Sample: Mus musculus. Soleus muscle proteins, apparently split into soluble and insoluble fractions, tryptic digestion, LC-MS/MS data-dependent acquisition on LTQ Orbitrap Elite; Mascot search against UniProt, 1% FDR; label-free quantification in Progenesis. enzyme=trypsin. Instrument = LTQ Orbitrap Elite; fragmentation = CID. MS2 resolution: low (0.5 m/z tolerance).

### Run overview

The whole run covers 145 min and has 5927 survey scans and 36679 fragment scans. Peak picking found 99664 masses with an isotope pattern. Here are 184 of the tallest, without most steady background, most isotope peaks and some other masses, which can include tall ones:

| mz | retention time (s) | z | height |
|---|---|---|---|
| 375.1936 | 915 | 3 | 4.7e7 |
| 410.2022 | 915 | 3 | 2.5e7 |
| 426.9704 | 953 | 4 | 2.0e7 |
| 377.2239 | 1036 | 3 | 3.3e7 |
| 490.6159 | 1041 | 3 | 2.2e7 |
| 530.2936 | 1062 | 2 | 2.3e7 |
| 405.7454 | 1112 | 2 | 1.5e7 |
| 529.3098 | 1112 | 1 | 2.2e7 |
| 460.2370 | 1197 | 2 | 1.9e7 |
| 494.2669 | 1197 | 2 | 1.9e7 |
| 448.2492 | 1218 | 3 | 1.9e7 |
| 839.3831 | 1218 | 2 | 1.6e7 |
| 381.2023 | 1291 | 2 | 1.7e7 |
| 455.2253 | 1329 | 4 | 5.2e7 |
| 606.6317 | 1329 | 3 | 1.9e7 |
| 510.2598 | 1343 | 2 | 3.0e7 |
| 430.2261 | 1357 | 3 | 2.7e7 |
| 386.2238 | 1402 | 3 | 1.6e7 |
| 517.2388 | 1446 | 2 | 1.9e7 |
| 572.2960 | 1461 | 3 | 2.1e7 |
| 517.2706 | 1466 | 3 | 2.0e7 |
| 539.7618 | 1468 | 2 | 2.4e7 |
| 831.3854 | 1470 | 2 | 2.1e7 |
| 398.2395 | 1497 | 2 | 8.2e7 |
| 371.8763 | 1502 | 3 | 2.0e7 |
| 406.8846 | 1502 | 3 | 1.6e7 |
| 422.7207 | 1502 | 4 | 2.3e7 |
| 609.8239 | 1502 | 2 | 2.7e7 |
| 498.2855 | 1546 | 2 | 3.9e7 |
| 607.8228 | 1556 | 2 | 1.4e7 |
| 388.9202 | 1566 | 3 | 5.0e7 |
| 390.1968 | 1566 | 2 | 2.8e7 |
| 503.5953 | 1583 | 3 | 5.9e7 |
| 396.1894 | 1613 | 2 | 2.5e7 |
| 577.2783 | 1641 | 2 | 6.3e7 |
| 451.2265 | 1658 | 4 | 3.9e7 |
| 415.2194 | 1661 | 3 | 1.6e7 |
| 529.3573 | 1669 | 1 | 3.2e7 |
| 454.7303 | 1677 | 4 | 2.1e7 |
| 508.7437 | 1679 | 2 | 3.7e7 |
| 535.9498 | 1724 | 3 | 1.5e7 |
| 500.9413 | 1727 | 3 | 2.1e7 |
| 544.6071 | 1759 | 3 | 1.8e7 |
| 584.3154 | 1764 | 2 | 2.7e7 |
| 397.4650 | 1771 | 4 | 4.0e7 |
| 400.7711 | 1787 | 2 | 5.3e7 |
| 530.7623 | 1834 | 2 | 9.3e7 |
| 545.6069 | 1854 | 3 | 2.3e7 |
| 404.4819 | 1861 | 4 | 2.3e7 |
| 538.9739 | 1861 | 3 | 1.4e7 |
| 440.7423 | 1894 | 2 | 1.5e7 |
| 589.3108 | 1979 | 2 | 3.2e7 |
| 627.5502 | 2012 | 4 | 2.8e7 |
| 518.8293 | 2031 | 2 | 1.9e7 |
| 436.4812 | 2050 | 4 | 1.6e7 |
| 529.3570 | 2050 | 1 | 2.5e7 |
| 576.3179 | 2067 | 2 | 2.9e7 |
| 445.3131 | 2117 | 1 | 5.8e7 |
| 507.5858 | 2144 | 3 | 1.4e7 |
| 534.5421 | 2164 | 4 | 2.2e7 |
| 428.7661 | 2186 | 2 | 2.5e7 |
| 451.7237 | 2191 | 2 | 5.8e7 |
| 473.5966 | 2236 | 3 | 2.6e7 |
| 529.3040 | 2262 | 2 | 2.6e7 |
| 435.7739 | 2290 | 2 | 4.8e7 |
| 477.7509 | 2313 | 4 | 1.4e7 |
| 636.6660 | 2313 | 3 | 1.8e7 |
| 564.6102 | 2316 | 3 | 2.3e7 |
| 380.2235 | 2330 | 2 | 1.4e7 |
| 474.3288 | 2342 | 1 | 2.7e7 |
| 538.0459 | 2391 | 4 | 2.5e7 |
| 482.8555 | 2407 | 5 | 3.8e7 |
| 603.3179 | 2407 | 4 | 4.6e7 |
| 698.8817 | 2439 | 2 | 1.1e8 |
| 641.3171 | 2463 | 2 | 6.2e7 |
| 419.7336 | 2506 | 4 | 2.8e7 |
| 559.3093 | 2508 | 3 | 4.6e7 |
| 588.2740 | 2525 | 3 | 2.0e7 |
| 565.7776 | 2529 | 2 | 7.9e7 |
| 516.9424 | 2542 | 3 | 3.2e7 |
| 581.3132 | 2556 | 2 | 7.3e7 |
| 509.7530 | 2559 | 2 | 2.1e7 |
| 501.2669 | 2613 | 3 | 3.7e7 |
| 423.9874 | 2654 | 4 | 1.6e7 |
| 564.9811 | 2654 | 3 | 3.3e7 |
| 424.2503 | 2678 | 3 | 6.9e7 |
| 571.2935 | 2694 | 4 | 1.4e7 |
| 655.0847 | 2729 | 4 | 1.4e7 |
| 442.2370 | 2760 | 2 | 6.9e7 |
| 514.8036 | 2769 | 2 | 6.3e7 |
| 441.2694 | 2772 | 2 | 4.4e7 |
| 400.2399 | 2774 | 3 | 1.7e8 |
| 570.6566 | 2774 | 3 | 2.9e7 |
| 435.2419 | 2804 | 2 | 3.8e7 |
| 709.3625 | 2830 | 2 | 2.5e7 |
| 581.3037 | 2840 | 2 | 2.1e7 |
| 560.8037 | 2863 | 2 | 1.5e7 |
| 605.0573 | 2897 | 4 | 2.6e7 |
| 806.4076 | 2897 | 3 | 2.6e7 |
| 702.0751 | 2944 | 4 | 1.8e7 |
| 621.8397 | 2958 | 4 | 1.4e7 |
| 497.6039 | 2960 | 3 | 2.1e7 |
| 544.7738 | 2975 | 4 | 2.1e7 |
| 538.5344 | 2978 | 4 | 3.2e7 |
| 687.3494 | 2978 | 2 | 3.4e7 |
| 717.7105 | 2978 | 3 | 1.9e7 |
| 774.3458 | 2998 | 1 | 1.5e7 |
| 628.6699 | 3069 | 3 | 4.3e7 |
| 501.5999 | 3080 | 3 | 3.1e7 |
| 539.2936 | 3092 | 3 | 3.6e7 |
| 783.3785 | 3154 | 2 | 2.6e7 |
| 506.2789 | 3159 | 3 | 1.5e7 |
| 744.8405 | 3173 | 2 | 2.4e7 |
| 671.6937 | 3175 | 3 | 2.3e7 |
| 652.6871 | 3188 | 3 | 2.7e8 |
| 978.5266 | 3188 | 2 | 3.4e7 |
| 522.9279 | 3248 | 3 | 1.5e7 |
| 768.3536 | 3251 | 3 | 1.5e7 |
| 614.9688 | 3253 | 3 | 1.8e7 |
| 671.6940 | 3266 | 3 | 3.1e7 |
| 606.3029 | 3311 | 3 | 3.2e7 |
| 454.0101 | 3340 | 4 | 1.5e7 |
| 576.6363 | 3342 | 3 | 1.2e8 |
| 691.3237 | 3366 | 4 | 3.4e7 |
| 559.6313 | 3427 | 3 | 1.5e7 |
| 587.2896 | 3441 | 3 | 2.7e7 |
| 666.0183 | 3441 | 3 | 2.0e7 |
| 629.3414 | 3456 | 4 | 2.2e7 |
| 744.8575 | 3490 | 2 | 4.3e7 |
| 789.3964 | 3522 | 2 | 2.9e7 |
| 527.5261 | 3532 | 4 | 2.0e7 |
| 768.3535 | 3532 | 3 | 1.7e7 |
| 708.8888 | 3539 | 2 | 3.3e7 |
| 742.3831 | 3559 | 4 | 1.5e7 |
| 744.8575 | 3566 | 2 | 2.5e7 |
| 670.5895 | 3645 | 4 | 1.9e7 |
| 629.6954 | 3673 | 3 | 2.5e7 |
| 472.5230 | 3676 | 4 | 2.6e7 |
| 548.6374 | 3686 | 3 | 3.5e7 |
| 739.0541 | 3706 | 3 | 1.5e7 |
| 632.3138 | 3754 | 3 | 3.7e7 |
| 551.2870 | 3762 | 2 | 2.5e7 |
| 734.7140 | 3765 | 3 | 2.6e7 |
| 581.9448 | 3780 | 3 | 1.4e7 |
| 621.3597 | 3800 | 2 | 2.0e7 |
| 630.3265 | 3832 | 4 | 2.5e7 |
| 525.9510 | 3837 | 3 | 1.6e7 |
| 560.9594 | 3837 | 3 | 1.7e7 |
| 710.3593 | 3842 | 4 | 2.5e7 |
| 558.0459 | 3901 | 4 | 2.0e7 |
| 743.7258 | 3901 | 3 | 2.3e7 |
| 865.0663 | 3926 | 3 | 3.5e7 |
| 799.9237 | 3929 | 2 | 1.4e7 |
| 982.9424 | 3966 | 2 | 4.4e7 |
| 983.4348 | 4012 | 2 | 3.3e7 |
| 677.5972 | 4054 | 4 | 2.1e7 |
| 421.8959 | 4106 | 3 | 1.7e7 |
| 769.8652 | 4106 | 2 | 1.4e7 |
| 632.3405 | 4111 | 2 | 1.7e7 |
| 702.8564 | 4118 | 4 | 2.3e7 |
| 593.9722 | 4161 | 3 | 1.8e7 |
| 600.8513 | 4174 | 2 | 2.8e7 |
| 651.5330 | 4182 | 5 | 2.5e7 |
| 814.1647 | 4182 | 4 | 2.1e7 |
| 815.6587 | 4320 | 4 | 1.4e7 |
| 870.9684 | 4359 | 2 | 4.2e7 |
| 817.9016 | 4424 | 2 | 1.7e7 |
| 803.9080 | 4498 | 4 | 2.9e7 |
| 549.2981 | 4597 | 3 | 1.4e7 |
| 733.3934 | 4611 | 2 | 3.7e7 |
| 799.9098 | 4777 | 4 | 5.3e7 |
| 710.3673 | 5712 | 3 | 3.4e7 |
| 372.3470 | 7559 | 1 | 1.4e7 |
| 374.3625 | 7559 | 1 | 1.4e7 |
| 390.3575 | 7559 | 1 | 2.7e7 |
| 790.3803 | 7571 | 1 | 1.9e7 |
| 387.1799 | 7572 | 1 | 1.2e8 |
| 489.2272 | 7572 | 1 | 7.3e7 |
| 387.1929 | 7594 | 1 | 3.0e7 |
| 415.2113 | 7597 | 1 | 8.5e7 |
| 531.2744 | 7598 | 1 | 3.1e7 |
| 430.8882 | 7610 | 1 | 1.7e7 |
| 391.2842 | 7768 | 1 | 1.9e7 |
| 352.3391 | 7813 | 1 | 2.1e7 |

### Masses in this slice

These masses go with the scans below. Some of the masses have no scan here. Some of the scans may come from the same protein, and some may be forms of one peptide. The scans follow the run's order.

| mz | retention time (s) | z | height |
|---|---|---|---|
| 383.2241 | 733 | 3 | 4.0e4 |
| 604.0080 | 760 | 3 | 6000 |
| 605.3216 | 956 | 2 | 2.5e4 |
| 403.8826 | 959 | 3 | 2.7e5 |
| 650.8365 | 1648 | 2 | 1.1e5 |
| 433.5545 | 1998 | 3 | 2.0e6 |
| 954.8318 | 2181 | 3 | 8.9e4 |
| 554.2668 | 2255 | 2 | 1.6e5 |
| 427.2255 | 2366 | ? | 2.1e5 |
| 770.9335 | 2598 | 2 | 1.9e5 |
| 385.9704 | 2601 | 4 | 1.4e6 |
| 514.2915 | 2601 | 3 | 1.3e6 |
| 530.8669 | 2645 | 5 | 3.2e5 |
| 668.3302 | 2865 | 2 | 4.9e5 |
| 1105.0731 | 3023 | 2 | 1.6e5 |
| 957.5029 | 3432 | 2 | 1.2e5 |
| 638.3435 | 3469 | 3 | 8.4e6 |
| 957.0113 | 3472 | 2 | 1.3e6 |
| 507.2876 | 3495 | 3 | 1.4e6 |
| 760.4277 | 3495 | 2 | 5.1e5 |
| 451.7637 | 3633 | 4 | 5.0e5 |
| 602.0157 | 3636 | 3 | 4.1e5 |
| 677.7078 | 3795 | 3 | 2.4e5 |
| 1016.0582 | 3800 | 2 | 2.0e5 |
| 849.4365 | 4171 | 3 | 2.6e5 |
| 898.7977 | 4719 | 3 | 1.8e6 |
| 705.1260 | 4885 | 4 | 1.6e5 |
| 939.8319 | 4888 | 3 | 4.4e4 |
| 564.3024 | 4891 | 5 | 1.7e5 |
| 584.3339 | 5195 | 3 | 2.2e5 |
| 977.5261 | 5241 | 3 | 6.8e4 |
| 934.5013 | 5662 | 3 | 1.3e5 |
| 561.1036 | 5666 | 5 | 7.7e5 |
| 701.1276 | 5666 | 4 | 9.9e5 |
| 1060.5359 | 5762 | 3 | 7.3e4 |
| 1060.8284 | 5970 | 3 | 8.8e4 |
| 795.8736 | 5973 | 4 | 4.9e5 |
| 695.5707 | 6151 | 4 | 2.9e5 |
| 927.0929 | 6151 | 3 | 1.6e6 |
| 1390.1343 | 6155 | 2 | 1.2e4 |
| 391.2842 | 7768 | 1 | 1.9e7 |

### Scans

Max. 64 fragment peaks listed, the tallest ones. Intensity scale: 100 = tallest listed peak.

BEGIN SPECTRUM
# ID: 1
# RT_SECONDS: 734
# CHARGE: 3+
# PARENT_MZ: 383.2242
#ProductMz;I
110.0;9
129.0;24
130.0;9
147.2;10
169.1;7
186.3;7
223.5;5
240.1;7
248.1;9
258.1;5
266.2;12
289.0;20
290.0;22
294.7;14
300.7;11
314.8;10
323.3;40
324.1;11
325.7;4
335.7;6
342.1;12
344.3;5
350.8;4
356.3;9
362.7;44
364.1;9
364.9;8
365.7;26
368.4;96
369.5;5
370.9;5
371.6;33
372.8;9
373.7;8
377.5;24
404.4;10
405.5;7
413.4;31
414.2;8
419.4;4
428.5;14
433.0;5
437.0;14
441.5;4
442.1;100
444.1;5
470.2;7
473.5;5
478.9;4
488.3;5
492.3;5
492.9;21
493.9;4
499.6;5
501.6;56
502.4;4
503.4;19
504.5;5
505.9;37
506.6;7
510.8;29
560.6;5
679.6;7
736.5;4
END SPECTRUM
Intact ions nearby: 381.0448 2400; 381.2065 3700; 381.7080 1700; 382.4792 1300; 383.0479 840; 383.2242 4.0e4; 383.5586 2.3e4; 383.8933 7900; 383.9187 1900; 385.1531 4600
Labelled peaks:
147.2 y1
404.4 y3
503.4 y4
413.4 y7^2
505.9 y8^2
372.8 b6^2
437.0 b7^2
501.6 b8^2
323.3 b2 or b5^2
377.5 precursor-18^3
504.5 y4 iso1
Likeliest peptide: HK[+57.0215]PPKVQEK [35%]; alternatively HKPPK[+57.0215]VQEK [15%]; alternatively H[+57.0215]KPPKVQEK [10%]; alternatively [+57.0215]-HKPPKVQEK [10%]
The doubt is over which residue is modified.
From: Alpha-actinin-2 (Actn2, Q9JI91) (or a close relative), if the peptide is right

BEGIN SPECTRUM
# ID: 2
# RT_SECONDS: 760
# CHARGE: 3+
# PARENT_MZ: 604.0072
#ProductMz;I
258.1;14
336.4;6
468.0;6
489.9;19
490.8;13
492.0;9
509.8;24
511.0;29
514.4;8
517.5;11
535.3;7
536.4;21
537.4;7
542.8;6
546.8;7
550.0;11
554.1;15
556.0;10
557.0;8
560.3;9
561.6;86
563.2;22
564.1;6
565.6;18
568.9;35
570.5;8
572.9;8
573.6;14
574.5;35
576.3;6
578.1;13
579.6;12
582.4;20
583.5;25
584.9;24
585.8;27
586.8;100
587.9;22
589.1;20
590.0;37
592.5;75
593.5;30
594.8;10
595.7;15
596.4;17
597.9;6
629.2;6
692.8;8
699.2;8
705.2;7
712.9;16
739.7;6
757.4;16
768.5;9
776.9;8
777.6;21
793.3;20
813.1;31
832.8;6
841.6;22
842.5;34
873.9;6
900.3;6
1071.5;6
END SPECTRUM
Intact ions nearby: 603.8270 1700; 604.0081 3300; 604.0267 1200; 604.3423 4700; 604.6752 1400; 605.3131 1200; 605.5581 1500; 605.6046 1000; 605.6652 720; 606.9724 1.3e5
Labelled peaks:
258.1 y3
514.4 y5
1071.5 y10
629.2 y11^2
692.8 y12^2
757.4 y13^2
793.3 y14^2
841.6 y15^2
561.6 y15^3
712.9 b12^2
776.9 b13^2
574.5 b15^3
511.0 b9-18^2
536.4 y10^2 or b5-18
Likeliest peptide: KPAEKK[+57.0215]PTTEEKKPAA [75%]; alternatively KPAEK[+57.0215]KPTTEEKKPAA [15%]
The doubt is over which residue is modified.
From: Large ribosomal subunit protein uL4 (Rpl4, Q9D8E6)

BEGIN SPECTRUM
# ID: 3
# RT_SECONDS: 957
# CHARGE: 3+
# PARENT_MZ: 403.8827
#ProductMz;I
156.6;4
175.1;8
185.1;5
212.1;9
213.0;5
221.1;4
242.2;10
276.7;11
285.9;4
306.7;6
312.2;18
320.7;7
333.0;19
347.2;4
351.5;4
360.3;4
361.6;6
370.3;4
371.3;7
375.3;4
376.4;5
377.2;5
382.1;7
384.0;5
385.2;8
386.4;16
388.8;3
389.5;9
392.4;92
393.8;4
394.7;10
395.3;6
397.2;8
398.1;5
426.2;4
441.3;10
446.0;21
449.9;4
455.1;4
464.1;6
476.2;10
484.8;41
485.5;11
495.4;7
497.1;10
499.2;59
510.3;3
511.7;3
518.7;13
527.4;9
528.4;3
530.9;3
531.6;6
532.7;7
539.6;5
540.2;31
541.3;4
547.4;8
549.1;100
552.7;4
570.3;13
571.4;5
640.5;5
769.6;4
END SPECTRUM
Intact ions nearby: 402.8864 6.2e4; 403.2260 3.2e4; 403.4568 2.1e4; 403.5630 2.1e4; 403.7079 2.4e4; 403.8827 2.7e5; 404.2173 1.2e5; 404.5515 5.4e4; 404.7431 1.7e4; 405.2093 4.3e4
Labelled peaks:
175.1 y1
312.2 y2
441.3 y3
570.3 y4
285.9 y4^2
484.8 y7^2
549.1 y8^2
242.2 b2
640.5 b5
320.7 b5^2
769.6 b6
385.2 b6^2
449.9 b7^2
518.7 b8^2
276.7 y4-18^2
370.3 a3
571.4 y4 iso1
Likeliest peptide: LQRLEEEHR [99%]
From: Plectin (Plec, Q9QXS1)

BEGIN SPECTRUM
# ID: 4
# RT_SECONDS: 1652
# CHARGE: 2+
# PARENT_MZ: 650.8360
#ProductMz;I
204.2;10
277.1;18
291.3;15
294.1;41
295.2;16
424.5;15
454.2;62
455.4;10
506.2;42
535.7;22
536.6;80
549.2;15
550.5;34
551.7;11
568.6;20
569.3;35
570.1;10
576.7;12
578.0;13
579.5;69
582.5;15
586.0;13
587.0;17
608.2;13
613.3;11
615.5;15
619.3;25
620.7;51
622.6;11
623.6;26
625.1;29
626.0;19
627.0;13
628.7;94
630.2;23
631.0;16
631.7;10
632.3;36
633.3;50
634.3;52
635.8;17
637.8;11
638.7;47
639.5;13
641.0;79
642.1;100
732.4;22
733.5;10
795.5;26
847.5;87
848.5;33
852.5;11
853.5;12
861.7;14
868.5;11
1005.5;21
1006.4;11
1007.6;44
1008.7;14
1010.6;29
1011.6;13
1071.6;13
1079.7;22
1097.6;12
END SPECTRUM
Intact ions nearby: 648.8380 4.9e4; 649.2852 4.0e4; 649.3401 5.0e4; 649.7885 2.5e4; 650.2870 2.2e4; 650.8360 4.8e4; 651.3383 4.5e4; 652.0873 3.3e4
Labelled peaks: -
Likeliest peptide: no confident match

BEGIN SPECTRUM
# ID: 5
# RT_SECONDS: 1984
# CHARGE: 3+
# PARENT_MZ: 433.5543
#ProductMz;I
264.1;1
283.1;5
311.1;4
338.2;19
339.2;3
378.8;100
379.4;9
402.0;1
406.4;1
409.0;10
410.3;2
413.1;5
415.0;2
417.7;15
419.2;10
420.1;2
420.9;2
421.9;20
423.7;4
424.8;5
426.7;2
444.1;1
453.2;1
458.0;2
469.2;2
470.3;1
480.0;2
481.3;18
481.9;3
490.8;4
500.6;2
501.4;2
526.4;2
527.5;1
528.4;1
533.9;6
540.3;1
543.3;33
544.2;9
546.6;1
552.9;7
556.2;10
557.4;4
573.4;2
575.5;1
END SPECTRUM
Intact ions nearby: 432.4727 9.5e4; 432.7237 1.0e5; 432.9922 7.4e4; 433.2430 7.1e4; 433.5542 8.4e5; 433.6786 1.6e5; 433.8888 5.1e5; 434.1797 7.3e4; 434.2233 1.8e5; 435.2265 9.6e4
Labelled peaks:
338.2 y2
378.8 y5^2
543.3 b4
423.7 b6^2
481.3 b7^2
410.3 b3-18
544.2 b4 iso1
Likeliest peptide: [+57.0215]-KLEDFRDYR [70%]; alternatively K[+57.0215]LEDFRDYR [15%]
The doubt is over which residue is modified.
From: Alpha-actinin-2 (Actn2, Q9JI91) (or a close relative)

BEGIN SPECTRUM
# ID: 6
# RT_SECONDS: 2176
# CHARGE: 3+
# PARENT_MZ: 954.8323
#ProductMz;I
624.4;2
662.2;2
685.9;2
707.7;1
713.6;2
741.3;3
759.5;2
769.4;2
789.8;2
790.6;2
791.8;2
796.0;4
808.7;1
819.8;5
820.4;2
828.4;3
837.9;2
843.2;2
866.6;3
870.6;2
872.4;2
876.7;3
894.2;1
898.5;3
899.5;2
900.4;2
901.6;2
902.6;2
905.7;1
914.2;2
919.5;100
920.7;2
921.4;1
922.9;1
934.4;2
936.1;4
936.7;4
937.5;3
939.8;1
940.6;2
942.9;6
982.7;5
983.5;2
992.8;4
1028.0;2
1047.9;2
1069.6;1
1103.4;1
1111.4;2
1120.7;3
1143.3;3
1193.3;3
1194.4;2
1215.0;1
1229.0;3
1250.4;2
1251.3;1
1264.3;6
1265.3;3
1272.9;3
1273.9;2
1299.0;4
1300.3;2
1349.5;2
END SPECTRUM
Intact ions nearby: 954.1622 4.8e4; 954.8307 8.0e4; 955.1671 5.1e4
Labelled peaks:
982.7 y19^2
769.4 b6
898.5 b7
759.5 b13^2
936.1 b16^2
1193.3 b21^2
1264.3 b23^2
899.5 b7 iso1
Likeliest peptide: LQRLEEEHRAALAHSEIATTQAASTK at M+1 [35%]
From: Plectin (Plec, Q9QXS1), if the peptide is right

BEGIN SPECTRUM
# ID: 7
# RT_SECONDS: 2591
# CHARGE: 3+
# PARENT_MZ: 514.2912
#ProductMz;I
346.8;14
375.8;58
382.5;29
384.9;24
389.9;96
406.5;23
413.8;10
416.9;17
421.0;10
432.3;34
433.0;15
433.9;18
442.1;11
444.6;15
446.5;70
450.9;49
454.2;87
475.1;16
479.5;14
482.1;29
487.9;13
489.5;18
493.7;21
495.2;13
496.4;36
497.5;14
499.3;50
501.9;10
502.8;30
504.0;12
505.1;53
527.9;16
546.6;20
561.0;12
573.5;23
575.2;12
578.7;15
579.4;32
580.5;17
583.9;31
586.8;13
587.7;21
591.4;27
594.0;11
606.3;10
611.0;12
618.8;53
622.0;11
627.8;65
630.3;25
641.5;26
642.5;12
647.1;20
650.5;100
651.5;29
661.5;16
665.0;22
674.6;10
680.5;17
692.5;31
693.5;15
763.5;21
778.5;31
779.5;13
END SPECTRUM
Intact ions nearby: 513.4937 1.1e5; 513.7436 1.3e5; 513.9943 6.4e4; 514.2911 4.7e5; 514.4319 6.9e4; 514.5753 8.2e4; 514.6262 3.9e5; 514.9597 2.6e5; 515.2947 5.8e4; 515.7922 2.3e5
Labelled peaks:
579.4 y4
650.5 y5
763.5 y6
382.5 y6^2
450.9 y7^2
641.5 b5
778.5 b6
389.9 b6^2
446.5 b7^2
482.1 b8^2
546.6 b9^2
432.3 y3-18
642.5 b5 iso1
651.5 y5 iso1
779.5 b6 iso1
Likeliest peptide: LERLEHLAEKFR [90%]
From: Alpha-actinin-2 (Actn2, Q9JI91)

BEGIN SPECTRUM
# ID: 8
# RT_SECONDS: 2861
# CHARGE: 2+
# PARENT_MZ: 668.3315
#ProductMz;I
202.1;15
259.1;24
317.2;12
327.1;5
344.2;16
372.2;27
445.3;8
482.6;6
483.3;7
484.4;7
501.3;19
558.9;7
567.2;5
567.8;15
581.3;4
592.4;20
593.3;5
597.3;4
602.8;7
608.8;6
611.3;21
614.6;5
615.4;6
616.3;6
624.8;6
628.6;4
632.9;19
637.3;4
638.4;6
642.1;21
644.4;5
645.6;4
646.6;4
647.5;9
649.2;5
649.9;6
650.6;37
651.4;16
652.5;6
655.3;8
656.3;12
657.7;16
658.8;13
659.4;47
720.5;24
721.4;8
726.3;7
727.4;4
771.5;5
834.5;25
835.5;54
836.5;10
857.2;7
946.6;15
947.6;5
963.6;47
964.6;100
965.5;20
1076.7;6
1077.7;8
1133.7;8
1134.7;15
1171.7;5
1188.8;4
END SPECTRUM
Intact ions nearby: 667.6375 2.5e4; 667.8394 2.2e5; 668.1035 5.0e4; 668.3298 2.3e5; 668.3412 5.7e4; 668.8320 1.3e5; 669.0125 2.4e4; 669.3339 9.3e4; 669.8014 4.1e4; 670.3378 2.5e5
Labelled peaks:
317.2 y3
445.3 y4
592.4 y5
720.5 y7
835.5 y8
964.6 y9
1077.7 y10
1134.7 y11
567.8 y11^2
202.1 b2
259.1 b3
372.2 b4
501.3 b5
616.3 b6
1076.7 b11
946.6 y9-18
483.3 b5-18
655.3 b7-18
656.3 b7-17
726.3 b8-18
1171.7 b12-18
344.2 a4
659.4 precursor-18^2
593.3 y5 iso1
721.4 y7 iso1
836.5 y8 iso1
965.5 y9 iso1
Likeliest peptide: NSGIEN[+0.9840]GAFQGLK [99%]
From: Decorin (Dcn, P28654)

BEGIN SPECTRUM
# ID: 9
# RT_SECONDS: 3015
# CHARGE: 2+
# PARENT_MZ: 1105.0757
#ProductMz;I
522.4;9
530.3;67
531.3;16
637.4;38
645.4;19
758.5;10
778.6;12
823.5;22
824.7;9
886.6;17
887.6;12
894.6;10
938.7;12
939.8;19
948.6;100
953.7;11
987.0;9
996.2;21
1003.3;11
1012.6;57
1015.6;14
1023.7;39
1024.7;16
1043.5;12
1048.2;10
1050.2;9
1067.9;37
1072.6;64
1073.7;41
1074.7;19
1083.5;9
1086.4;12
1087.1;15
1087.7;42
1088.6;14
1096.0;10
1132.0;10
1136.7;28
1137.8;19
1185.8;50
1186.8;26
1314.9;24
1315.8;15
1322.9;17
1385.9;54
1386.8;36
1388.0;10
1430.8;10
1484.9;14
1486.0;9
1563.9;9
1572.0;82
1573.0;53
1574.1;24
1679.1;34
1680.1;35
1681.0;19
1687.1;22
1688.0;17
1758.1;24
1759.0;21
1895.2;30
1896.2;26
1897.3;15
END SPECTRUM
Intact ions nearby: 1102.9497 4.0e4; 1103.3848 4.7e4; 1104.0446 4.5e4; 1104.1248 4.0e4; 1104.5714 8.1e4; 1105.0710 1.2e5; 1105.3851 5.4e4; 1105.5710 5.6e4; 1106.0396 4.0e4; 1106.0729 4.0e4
Labelled peaks: -
Likeliest peptide: no confident match

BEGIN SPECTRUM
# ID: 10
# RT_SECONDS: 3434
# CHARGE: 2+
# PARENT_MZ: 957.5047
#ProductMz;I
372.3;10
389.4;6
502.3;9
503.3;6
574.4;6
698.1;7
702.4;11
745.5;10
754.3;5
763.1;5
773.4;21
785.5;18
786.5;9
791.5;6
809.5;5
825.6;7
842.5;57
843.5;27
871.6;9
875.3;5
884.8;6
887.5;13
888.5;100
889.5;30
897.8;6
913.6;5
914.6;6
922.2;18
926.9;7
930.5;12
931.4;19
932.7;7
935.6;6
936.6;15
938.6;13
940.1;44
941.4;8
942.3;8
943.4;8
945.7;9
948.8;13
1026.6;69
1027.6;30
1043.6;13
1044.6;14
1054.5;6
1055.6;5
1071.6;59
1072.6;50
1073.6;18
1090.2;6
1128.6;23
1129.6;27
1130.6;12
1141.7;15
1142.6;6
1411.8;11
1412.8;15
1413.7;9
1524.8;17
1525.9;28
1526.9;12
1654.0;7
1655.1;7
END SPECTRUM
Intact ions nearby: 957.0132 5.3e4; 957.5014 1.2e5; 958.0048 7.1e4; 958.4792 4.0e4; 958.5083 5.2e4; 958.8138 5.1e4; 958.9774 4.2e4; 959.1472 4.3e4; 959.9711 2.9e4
Labelled peaks:
389.4 y3
502.3 y4
785.5 y6
842.5 y7
1026.6 y9
1141.7 y10
1411.8 y13
503.3 b4
574.4 b5
702.4 b6
773.4 b7
888.5 b8
1129.6 b11
1412.8 b13
1525.9 b14
1654.0 b15
372.3 y3-17
825.6 y7-17
938.6 y8-17
941.4 b9-18
1054.5 b10-18
745.5 a7
1044.6 a10
948.8 precursor-18^2
786.5 y6 iso1
843.5 y7 iso1
889.5 b8 iso1
1027.6 y9 iso1
1130.6 b11 iso1
1142.6 y10 iso1
1413.7 b13 iso1
1526.9 b14 iso1
1655.1 b15 iso1
Likeliest peptide: RQFAAQAN[+0.9840]AIGPWIQNK [98%]
From: Alpha-actinin-2 (Actn2, Q9JI91)

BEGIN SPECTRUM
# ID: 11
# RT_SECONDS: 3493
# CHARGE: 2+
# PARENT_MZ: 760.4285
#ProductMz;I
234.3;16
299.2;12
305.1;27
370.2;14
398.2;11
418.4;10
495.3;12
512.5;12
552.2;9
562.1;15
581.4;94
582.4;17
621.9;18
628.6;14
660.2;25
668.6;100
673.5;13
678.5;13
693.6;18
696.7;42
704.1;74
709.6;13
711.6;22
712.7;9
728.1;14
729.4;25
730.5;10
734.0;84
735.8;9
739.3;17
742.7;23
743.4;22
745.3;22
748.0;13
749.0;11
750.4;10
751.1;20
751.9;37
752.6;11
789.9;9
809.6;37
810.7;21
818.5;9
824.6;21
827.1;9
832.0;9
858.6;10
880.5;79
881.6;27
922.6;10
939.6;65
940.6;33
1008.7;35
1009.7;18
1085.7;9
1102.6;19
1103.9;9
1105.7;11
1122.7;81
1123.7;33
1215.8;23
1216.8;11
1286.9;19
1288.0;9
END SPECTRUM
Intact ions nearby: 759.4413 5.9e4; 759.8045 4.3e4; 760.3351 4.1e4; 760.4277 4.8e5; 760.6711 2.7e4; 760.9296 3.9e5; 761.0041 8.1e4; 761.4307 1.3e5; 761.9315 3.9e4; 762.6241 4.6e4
Labelled peaks:
234.3 y2
305.1 y3
418.4 y4
581.4 y5
809.6 y7
880.5 y8
1008.7 y9
1122.7 y10
562.1 y10^2
668.6 y12^2
704.1 y13^2
299.2 b3
512.5 b5
711.6 b7
824.6 b8
939.6 b9
1102.6 b10
1215.8 b11
1286.9 b12
1105.7 y10-17
495.3 b5-17
693.6 b7-18
922.6 b9-17
1085.7 b10-17
751.9 precursor-18^2
582.4 y5 iso1
712.7 b7 iso1
810.7 y7 iso1
881.6 y8 iso1
940.6 b9 iso1
1009.7 y9 iso1
1123.7 y10 iso1
1216.8 b11 iso1
1288.0 b12 iso1
Likeliest peptide: IANVNKALDYIASK [99%]
From: Alpha-actinin-2 (Actn2, Q9JI91)

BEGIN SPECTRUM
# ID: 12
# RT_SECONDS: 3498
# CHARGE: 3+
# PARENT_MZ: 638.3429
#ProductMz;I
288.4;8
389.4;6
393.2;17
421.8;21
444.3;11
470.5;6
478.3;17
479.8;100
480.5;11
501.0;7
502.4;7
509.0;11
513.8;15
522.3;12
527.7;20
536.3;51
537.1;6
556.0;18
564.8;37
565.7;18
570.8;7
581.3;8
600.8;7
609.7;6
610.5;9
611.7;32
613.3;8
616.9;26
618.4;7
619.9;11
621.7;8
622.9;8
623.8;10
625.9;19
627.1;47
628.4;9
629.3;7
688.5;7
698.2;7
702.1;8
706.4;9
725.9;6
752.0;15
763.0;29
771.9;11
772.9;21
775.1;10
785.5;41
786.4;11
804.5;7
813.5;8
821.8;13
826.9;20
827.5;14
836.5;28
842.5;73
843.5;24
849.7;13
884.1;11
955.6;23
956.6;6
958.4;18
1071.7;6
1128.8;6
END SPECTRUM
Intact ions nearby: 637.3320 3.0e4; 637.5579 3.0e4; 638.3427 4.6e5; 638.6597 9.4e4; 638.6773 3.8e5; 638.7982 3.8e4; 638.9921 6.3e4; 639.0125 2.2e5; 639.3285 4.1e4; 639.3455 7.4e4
Against scan 10, the neutral mass is about 0.99 Da lighter. Shared peaks include scan 10's y3, y4, y6 and y7.
Labelled peaks:
389.4 y3
502.4 y4
688.5 y5
785.5 y6
842.5 y7
421.8 y7^2
955.6 y8
478.3 y8^2
513.8 y9^2
570.8 y10^2
444.3 b8^2
958.4 b9
479.8 b9^2
1071.7 b10
536.3 b10^2
1128.8 b11
564.8 b11^2
613.3 b12^2
763.0 b14^2
826.9 b15^2
884.1 b16^2
556.0 b11-18^2
706.4 b13^2 or y13^2
786.4 y6 iso1
843.5 y7 iso1
956.6 y8 iso1
Likeliest peptide: RQFAAQANAIGPWIQNK [99%]
From: Alpha-actinin-2 (Actn2, Q9JI91)

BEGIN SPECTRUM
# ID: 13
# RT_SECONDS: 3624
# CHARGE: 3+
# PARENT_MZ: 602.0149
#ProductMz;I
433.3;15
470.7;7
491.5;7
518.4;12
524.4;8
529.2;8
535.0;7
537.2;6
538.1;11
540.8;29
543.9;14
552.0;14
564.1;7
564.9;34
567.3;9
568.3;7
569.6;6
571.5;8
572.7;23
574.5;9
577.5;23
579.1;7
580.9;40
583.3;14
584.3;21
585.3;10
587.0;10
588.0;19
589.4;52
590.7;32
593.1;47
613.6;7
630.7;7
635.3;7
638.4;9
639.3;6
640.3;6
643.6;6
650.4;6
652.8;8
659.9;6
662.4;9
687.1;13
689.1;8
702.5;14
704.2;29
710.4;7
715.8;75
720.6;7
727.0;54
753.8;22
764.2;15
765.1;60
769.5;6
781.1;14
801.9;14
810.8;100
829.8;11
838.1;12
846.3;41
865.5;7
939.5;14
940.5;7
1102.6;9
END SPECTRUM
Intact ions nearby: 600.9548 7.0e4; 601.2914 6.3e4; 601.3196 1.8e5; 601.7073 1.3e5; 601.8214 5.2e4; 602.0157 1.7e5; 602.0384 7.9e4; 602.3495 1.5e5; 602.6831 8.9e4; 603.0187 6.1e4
Against scan 11, this peptide measures about 284.18 Da heavier. Recurring here: that scan's b9 and b10. Moved by the same mass, divided by the ion's charge: scan 11's y2 to 518.4 (y5 here), y3 to 589.4 (y6 here), y4 to 702.5 (y7 here), y5 to 865.5 (y8 here), y10^2 to 704.2 (y13^2 here).
Labelled peaks:
518.4 y5
589.4 y6
702.5 y7
865.5 y8
433.3 y8^2
583.3 y11^2
704.2 y13^2
753.8 y14^2
810.8 y15^2
540.8 y15^3
846.3 y16^2
939.5 b9
1102.6 b10
552.0 b10^2
829.8 b16^2
571.5 y6-18
940.5 b9 iso1
Likeliest peptide: IANVNKALDYIASKGVK [99%]
From: Alpha-actinin-2 (Actn2, Q9JI91)

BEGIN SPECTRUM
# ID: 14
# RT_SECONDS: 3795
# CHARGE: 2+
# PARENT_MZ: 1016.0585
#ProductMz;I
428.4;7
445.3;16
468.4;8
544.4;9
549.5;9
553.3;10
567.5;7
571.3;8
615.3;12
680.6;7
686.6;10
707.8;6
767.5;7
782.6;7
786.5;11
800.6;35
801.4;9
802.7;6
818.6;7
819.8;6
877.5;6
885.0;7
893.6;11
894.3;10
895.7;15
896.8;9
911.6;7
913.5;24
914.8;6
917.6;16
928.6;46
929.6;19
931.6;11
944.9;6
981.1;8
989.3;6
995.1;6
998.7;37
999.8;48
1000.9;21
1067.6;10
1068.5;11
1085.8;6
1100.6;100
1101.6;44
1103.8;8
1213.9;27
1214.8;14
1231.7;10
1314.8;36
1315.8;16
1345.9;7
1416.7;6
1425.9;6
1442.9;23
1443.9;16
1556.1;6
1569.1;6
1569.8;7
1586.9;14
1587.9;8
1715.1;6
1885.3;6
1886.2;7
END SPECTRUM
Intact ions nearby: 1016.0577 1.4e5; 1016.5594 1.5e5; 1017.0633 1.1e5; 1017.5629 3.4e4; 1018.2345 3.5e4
Labelled peaks:
445.3 y4
544.4 y5
615.3 y6
686.6 y7
800.6 y8
928.6 y9
999.8 y10
1100.6 y11
1213.9 y12
1314.8 y13
1442.9 y14
1556.1 y15
818.6 b8
931.6 b9
1103.8 b11
1231.7 b12
1345.9 b13
1416.7 b14
1586.9 b16
1715.1 b17
1885.3 b19
428.4 y4-17
782.6 y8-18
911.6 y9-17
1425.9 y14-17
571.3 b6-18
913.5 b9-18
1085.8 b11-18
1569.1 b16-18
1569.8 b16-17
929.6 y9 iso1
1000.9 y10 iso1
1101.6 y11 iso1
1315.8 y13 iso1
1443.9 y14 iso1
1587.9 b16 iso1
1886.2 b19 iso1
Likeliest peptide: TSSVTLQTITAQNAAVQAVK [99%]
From: MICOS complex subunit Mic60 (Immt, Q8CAQ8)

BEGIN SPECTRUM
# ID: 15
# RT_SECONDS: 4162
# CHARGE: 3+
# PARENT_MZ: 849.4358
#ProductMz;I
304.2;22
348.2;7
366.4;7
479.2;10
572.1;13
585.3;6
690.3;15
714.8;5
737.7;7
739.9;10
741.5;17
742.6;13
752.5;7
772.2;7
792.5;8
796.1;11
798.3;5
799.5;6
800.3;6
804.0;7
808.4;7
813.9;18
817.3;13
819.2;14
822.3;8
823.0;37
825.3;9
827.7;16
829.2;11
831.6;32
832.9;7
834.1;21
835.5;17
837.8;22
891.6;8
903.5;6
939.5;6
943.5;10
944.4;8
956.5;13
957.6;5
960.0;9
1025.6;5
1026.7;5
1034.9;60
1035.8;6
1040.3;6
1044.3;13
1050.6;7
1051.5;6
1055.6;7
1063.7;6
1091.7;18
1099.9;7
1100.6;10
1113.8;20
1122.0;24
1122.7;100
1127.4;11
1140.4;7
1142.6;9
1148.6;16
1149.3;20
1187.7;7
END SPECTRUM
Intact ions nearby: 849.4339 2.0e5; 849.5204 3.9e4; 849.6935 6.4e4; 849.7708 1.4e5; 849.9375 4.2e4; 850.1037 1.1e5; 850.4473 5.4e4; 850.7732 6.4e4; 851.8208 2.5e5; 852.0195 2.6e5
Labelled peaks:
304.2 y2
741.5 y6
956.5 y8
1034.9 y18^2
1148.6 y20^2
479.2 b4
835.5 b7
1063.7 b9
796.1 b14^2
903.5 b16^2
1122.0 b20^2
939.5 y8-17
348.2 b3-18
690.3 y18^3 or b12^2
957.6 y8 iso1
Likeliest peptide: HLDIPKMLDAEDIVNTPKPDER [99%]
From: Alpha-actinin-2 (Actn2, Q9JI91)

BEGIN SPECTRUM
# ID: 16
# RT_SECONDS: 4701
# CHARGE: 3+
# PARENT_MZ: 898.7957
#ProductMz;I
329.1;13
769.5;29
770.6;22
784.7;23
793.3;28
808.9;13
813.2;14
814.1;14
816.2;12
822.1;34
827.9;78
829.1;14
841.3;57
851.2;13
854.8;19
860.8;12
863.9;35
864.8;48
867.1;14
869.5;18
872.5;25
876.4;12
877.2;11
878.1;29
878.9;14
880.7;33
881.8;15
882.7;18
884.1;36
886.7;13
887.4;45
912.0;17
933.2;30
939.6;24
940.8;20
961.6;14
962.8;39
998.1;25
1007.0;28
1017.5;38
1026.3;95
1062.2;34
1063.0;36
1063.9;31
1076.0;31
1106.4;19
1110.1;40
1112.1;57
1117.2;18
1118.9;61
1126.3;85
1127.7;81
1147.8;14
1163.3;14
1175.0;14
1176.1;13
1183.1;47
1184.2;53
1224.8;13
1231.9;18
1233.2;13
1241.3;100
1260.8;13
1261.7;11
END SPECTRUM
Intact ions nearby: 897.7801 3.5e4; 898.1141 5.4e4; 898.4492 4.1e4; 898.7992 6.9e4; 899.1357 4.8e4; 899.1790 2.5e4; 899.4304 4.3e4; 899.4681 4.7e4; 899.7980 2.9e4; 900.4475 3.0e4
Labelled peaks:
769.5 y6
882.7 y7
939.6 y8
1224.8 y11
863.9 y15^2
1063.0 y18^2
1127.7 y19^2
1184.2 y20^2
1241.3 y21^2
827.9 y21^3
793.3 b13^2
822.1 b14^2
1260.8 b22^2
869.5 b15-18^2
Likeliest peptide: NVNIQ[+0.9840]NFHTSWKDGLGLC[+57.0215]ALIHR [50%]; alternatively NVNIQN[+0.9840]FHTSWKDGLGLC[+57.0215]ALIHR [25%]; alternatively NVN[+0.9840]IQNFHTSWKDGLGLC[+57.0215]ALIHR [10%]
The doubt is over which residue is modified.
From: Alpha-actinin-2 (Actn2, Q9JI91)

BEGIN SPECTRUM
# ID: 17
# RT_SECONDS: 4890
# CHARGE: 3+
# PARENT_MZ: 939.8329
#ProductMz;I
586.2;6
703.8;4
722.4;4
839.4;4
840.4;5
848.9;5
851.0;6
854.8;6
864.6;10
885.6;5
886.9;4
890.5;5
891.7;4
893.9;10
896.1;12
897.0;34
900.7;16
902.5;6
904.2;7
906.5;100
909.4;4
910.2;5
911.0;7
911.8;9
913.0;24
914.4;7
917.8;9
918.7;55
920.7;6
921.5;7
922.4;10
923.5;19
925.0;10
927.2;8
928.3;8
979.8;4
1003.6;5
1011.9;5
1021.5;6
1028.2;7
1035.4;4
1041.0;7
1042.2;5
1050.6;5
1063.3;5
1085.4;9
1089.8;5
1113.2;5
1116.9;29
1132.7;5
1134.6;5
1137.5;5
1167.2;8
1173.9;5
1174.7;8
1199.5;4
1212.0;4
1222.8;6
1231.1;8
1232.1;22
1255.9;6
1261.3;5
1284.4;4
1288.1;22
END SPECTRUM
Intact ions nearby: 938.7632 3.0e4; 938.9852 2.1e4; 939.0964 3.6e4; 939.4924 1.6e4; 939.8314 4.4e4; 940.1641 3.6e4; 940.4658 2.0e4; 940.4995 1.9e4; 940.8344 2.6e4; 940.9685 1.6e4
Labelled peaks:
722.4 y6
1050.6 y9
1232.1 y22^2
586.2 b5
1231.1 b22^2
1288.1 b23^2
1116.9 y20^2 or b20^2
Likeliest peptide: LNKDDPIGNINLAM[+15.9949]EIAEKHLDIPK [90%]
From: Alpha-actinin-2 (Actn2, Q9JI91)

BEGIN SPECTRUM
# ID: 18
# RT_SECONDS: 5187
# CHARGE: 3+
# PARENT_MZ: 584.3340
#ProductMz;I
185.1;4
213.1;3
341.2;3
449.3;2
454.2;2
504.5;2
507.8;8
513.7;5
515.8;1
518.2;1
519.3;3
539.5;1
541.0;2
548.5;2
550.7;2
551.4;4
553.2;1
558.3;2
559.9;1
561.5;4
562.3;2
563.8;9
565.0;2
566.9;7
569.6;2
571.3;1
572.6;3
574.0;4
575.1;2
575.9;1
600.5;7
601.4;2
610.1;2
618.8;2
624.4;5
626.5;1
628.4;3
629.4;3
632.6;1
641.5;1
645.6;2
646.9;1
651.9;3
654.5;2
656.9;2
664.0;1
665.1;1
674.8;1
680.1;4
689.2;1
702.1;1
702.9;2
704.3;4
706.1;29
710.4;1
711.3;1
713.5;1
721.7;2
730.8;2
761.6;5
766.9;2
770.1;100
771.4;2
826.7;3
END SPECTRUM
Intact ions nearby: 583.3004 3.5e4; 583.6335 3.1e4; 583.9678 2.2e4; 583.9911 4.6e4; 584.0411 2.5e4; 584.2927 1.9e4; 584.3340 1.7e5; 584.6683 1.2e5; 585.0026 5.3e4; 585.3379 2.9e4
Labelled peaks:
706.1 y13^2
770.1 y14^2
826.7 y15^2
213.1 b2
341.2 b3
704.3 b6-18
185.1 a2
Likeliest peptide: VIQYFAVIAAIGDRSK [85%]

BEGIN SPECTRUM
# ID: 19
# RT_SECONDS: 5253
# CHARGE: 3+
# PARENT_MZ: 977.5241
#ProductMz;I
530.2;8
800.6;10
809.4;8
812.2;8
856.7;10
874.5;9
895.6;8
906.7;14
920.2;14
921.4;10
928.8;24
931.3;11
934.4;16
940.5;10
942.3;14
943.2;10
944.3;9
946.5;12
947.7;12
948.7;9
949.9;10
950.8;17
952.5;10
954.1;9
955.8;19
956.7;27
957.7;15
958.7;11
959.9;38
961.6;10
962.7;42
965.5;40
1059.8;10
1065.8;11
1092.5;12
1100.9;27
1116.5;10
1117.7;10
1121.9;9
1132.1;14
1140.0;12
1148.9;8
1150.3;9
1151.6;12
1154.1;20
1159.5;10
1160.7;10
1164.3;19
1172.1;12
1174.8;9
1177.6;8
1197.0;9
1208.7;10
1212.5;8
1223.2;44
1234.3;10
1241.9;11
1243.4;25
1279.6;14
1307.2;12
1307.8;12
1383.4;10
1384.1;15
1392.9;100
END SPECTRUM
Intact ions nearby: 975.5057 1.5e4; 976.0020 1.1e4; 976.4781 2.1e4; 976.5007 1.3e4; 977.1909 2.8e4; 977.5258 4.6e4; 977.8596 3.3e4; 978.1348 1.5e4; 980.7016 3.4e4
Labelled peaks:
800.6 y8
965.5 y19^2
1065.8 b20^2
1307.2 b25^2
1234.3 b24-18^2 or y24-18^2
1243.4 y24^2 or b24^2
Likeliest peptide: SLEDALNRTSSVTLQTITAQNAAVQAVK at M+1 [15%]; alternatively SLEDALN[+0.9840]RTSSVTLQTITAQNAAVQAVK [10%]; alternatively SLEDALNRTSSVTLQ[+0.9840]TITAQNAAVQAVK [10%]
From: MICOS complex subunit Mic60 (Immt, Q8CAQ8), if the peptide is right

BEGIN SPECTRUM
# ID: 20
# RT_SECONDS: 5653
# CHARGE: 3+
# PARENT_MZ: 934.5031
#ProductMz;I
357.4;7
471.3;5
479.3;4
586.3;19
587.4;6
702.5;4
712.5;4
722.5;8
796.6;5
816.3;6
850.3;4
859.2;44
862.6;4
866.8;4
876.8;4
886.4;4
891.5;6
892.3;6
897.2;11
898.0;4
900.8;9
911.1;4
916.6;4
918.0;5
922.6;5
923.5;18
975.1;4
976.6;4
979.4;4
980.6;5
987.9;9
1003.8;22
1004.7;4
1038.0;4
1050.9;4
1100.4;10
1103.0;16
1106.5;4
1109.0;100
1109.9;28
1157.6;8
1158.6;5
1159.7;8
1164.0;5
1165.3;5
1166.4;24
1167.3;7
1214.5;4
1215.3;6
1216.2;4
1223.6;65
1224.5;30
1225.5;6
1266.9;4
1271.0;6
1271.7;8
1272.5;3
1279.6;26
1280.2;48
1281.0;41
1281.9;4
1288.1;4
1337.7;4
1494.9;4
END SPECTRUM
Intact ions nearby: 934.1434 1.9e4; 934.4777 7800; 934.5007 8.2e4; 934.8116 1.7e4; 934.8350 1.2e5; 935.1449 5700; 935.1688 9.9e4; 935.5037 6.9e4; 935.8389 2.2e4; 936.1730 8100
Labelled peaks:
357.4 y3
722.5 y6
979.4 y8
712.5 y12^2
1494.9 y13
918.0 y16^2
975.1 y17^2
1003.8 y18^2
1166.4 y21^2
859.2 y23^3
897.2 y24^3
471.3 b4
586.3 b5
876.8 b16^2
976.6 b18^2
1109.0 y20^2 or b20^2
1223.6 y22^2 or b22^2
587.4 b5 iso1
Likeliest peptide: LNKDDPIGNINLAMEIAEKHLDIPK [99%]
From: Alpha-actinin-2 (Actn2, Q9JI91)

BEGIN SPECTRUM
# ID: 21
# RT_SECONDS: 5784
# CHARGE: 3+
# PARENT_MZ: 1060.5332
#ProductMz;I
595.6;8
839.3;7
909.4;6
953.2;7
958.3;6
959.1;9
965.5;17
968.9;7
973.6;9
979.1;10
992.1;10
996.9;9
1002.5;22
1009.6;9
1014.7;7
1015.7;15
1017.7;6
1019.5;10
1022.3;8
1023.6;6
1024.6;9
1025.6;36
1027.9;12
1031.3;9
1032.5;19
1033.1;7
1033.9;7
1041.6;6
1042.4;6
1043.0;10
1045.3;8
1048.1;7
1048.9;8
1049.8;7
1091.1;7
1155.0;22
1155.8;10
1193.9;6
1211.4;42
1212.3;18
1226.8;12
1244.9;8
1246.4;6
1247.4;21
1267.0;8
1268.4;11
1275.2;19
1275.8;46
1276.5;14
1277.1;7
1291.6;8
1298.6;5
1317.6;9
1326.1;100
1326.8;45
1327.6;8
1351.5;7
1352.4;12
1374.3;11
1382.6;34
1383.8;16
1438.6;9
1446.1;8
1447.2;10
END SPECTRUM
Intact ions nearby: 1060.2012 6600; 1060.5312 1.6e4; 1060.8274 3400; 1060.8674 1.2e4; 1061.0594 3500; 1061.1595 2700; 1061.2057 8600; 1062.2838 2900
Labelled peaks:
968.9 y15^2
1033.1 y16^2
1155.0 y18^2
1211.4 y19^2
1247.4 y20^2
1275.8 y21^2
1326.1 y22^2
1382.6 y23^2
1447.2 y24^2
Likeliest peptide: SSIQITGALEDQMNQLKQYEHN[+0.9840]IINYK [20%]; alternatively SSIQITGALEDQMNQLKQYEHNIIN[+0.9840]YK [20%]; alternatively SSIQITGALEDQMN[+0.9840]QLKQYEHNIINYK [10%]; alternatively SSIQITGALEDQMNQLKQYEHNIINYK at M+1 [10%]
From: Alpha-actinin-2 (Actn2, Q9JI91), if the peptide is right

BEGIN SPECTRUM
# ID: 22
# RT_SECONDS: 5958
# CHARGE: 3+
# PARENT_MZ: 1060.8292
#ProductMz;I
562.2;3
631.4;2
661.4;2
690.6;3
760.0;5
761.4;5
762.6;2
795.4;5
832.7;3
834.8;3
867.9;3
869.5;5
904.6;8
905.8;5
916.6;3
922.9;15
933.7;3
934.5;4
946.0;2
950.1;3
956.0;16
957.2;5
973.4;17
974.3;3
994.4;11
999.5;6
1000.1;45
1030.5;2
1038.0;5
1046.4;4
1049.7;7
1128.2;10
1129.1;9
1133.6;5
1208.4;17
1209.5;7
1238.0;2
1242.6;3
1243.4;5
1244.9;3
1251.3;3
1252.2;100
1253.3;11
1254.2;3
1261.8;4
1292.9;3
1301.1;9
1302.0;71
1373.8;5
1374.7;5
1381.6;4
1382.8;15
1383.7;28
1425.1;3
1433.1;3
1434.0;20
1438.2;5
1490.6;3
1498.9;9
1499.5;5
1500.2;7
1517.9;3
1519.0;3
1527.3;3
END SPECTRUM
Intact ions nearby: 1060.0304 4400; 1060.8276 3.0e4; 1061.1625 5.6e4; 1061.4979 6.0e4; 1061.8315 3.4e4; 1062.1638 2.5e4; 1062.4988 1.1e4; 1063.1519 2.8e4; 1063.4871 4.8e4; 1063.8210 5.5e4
Labelled peaks:
761.4 y6
1133.6 y10
1261.8 y11
760.0 y14^2
795.4 y15^2
904.6 y17^2
973.4 y18^2
1128.2 y20^2
1301.1 y23^2
1382.8 y24^2
956.0 y25^3
1498.9 y26^2
1517.9 b27^2
562.2 b5-18
661.4 b6-18
1208.4 y21^2 or a10
762.6 y6 iso1
Likeliest peptide: AIMTYVSC[+57.0215]FYHAFAGAEQAETAANRIC[+57.0215]K [99%]
From: Alpha-actinin-2 (Actn2, Q9JI91) (or a close relative)

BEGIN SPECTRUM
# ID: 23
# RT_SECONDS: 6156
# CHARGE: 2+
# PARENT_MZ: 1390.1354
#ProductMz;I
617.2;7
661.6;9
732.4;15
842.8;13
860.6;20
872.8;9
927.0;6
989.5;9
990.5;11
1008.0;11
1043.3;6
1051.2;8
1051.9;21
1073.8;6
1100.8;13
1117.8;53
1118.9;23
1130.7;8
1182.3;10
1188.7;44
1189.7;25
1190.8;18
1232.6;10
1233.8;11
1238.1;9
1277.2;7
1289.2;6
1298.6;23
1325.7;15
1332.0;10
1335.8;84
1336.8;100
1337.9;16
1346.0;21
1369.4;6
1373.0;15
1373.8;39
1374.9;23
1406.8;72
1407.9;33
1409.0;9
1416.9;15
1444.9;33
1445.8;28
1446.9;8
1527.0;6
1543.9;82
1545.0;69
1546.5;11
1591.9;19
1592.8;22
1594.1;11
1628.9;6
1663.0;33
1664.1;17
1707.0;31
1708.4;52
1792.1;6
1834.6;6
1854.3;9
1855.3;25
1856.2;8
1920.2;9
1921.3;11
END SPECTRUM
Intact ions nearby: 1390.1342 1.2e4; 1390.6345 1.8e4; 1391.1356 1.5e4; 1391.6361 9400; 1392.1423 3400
Compared with scan 22, the neutral mass is about 401.21 Da lighter. Shifted by that mass, divided by the ion's charge: scan 22's y10 to 732.4 (y7 here), y11 to 860.6 (y8 here), y24^2 to 1182.3 (y21^2 here).
Labelled peaks:
732.4 y7
860.6 y8
1117.8 y11
1188.7 y12
1335.8 y13
1406.8 y14
1543.9 y15
1707.0 y16
1182.3 y21^2
1073.8 b9
1373.8 b11
1444.9 b12
1591.9 b13
1663.0 b14
1920.2 b17
1527.0 y15-17
1289.2 y23-18^2
661.6 y6 or b6-18
1100.8 y20^2 or y11-17
1118.9 y11 iso1
1189.7 y12 iso1
1374.9 b11 iso1
1407.9 y14 iso1
1445.8 b12 iso1
1545.0 y15 iso1
1592.8 b13 iso1
1664.1 b14 iso1
1921.3 b17 iso1
Likeliest peptide: AIMTYVSC[+57.0215]FYHAFAGAEQAETAANR [99%]
From: Alpha-actinin-2 (Actn2, Q9JI91) (or a close relative)

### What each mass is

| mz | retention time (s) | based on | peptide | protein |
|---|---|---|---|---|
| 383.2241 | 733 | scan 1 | HK[+57.0215]PPKVQEK (only a guess) | Actn2 (or a close relative), if the peptide is right |
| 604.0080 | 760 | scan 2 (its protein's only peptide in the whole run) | KPAEKK[+57.0215]PTTEEKKPAA (site uncertain) | Rpl4 (rests on one peptide) |
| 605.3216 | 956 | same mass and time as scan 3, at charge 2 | LQRLEEEHR | Plec |
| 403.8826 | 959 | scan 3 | LQRLEEEHR | Plec |
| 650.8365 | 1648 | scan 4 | not assigned | - |
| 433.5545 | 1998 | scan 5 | [+57.0215]-KLEDFRDYR (site uncertain) | Actn2 (or a close relative) |
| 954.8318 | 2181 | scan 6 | LQRLEEEHRAALAHSEIATTQAASTK at M+1 (only a guess) | Plec, if the peptide is right |
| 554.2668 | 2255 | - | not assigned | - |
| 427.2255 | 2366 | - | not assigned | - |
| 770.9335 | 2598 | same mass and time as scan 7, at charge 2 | LERLEHLAEKFR | Actn2 |
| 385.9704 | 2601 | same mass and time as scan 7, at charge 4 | LERLEHLAEKFR | Actn2 |
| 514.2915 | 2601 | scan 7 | LERLEHLAEKFR | Actn2 |
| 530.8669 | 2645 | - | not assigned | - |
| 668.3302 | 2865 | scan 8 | NSGIEN[+0.9840]GAFQGLK | Dcn |
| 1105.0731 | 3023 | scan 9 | not assigned | - |
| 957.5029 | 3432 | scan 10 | RQFAAQAN[+0.9840]AIGPWIQNK | Actn2 |
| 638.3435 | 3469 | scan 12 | RQFAAQANAIGPWIQNK | Actn2 |
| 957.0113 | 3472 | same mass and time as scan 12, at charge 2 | RQFAAQANAIGPWIQNK | Actn2 |
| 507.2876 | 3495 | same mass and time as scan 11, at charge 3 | IANVNKALDYIASK | Actn2 |
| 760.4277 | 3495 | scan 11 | IANVNKALDYIASK | Actn2 |
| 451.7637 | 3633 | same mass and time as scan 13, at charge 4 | IANVNKALDYIASKGVK | Actn2 |
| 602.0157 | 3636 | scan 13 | IANVNKALDYIASKGVK | Actn2 |
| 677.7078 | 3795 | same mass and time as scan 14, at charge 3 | TSSVTLQTITAQNAAVQAVK | Immt |
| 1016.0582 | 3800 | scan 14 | TSSVTLQTITAQNAAVQAVK | Immt |
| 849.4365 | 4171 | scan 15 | HLDIPKMLDAEDIVNTPKPDER | Actn2 |
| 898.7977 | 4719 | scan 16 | NVNIQ[+0.9840]NFHTSWKDGLGLC[+57.0215]ALIHR (site uncertain) | Actn2 |
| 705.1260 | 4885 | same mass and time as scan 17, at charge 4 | LNKDDPIGNINLAM[+15.9949]EIAEKHLDIPK | Actn2 |
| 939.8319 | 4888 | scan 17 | LNKDDPIGNINLAM[+15.9949]EIAEKHLDIPK | Actn2 |
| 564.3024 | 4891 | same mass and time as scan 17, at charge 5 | LNKDDPIGNINLAM[+15.9949]EIAEKHLDIPK | Actn2 |
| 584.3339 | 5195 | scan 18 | VIQYFAVIAAIGDRSK | - |
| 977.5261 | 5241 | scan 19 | SLEDALNRTSSVTLQTITAQNAAVQAVK at M+1 (only a guess) | Immt, if the peptide is right |
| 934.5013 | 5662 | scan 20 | LNKDDPIGNINLAMEIAEKHLDIPK | Actn2 |
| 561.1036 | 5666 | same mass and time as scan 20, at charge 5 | LNKDDPIGNINLAMEIAEKHLDIPK | Actn2 |
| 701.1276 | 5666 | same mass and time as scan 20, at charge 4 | LNKDDPIGNINLAMEIAEKHLDIPK | Actn2 |
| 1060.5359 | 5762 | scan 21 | SSIQITGALEDQMNQLKQYEHN[+0.9840]IINYK (only a guess) | Actn2, if the peptide is right |
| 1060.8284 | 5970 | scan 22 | AIMTYVSC[+57.0215]FYHAFAGAEQAETAANRIC[+57.0215]K | Actn2 (or a close relative) |
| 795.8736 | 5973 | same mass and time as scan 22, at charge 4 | AIMTYVSC[+57.0215]FYHAFAGAEQAETAANRIC[+57.0215]K | Actn2 (or a close relative) |
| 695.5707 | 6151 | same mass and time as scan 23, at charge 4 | AIMTYVSC[+57.0215]FYHAFAGAEQAETAANR | Actn2 (or a close relative) |
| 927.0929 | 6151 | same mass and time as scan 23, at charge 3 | AIMTYVSC[+57.0215]FYHAFAGAEQAETAANR | Actn2 (or a close relative) |
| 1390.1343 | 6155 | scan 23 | AIMTYVSC[+57.0215]FYHAFAGAEQAETAANR | Actn2 (or a close relative) |
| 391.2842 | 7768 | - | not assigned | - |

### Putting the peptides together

- Scans 5, 7, 10, 11, 12, 13, 15, 16, 17, 20, 22 and 23: 10 peptides of Alpha-actinin-2 (Actn2, Q9JI91). These scans cover residues 97-113, 170-192, 203-271, 319-327, 396-407 and 640-656 of its 894 residues. 3 of the peptides could also come from a close relative. Scans 1 and 21 may belong here too.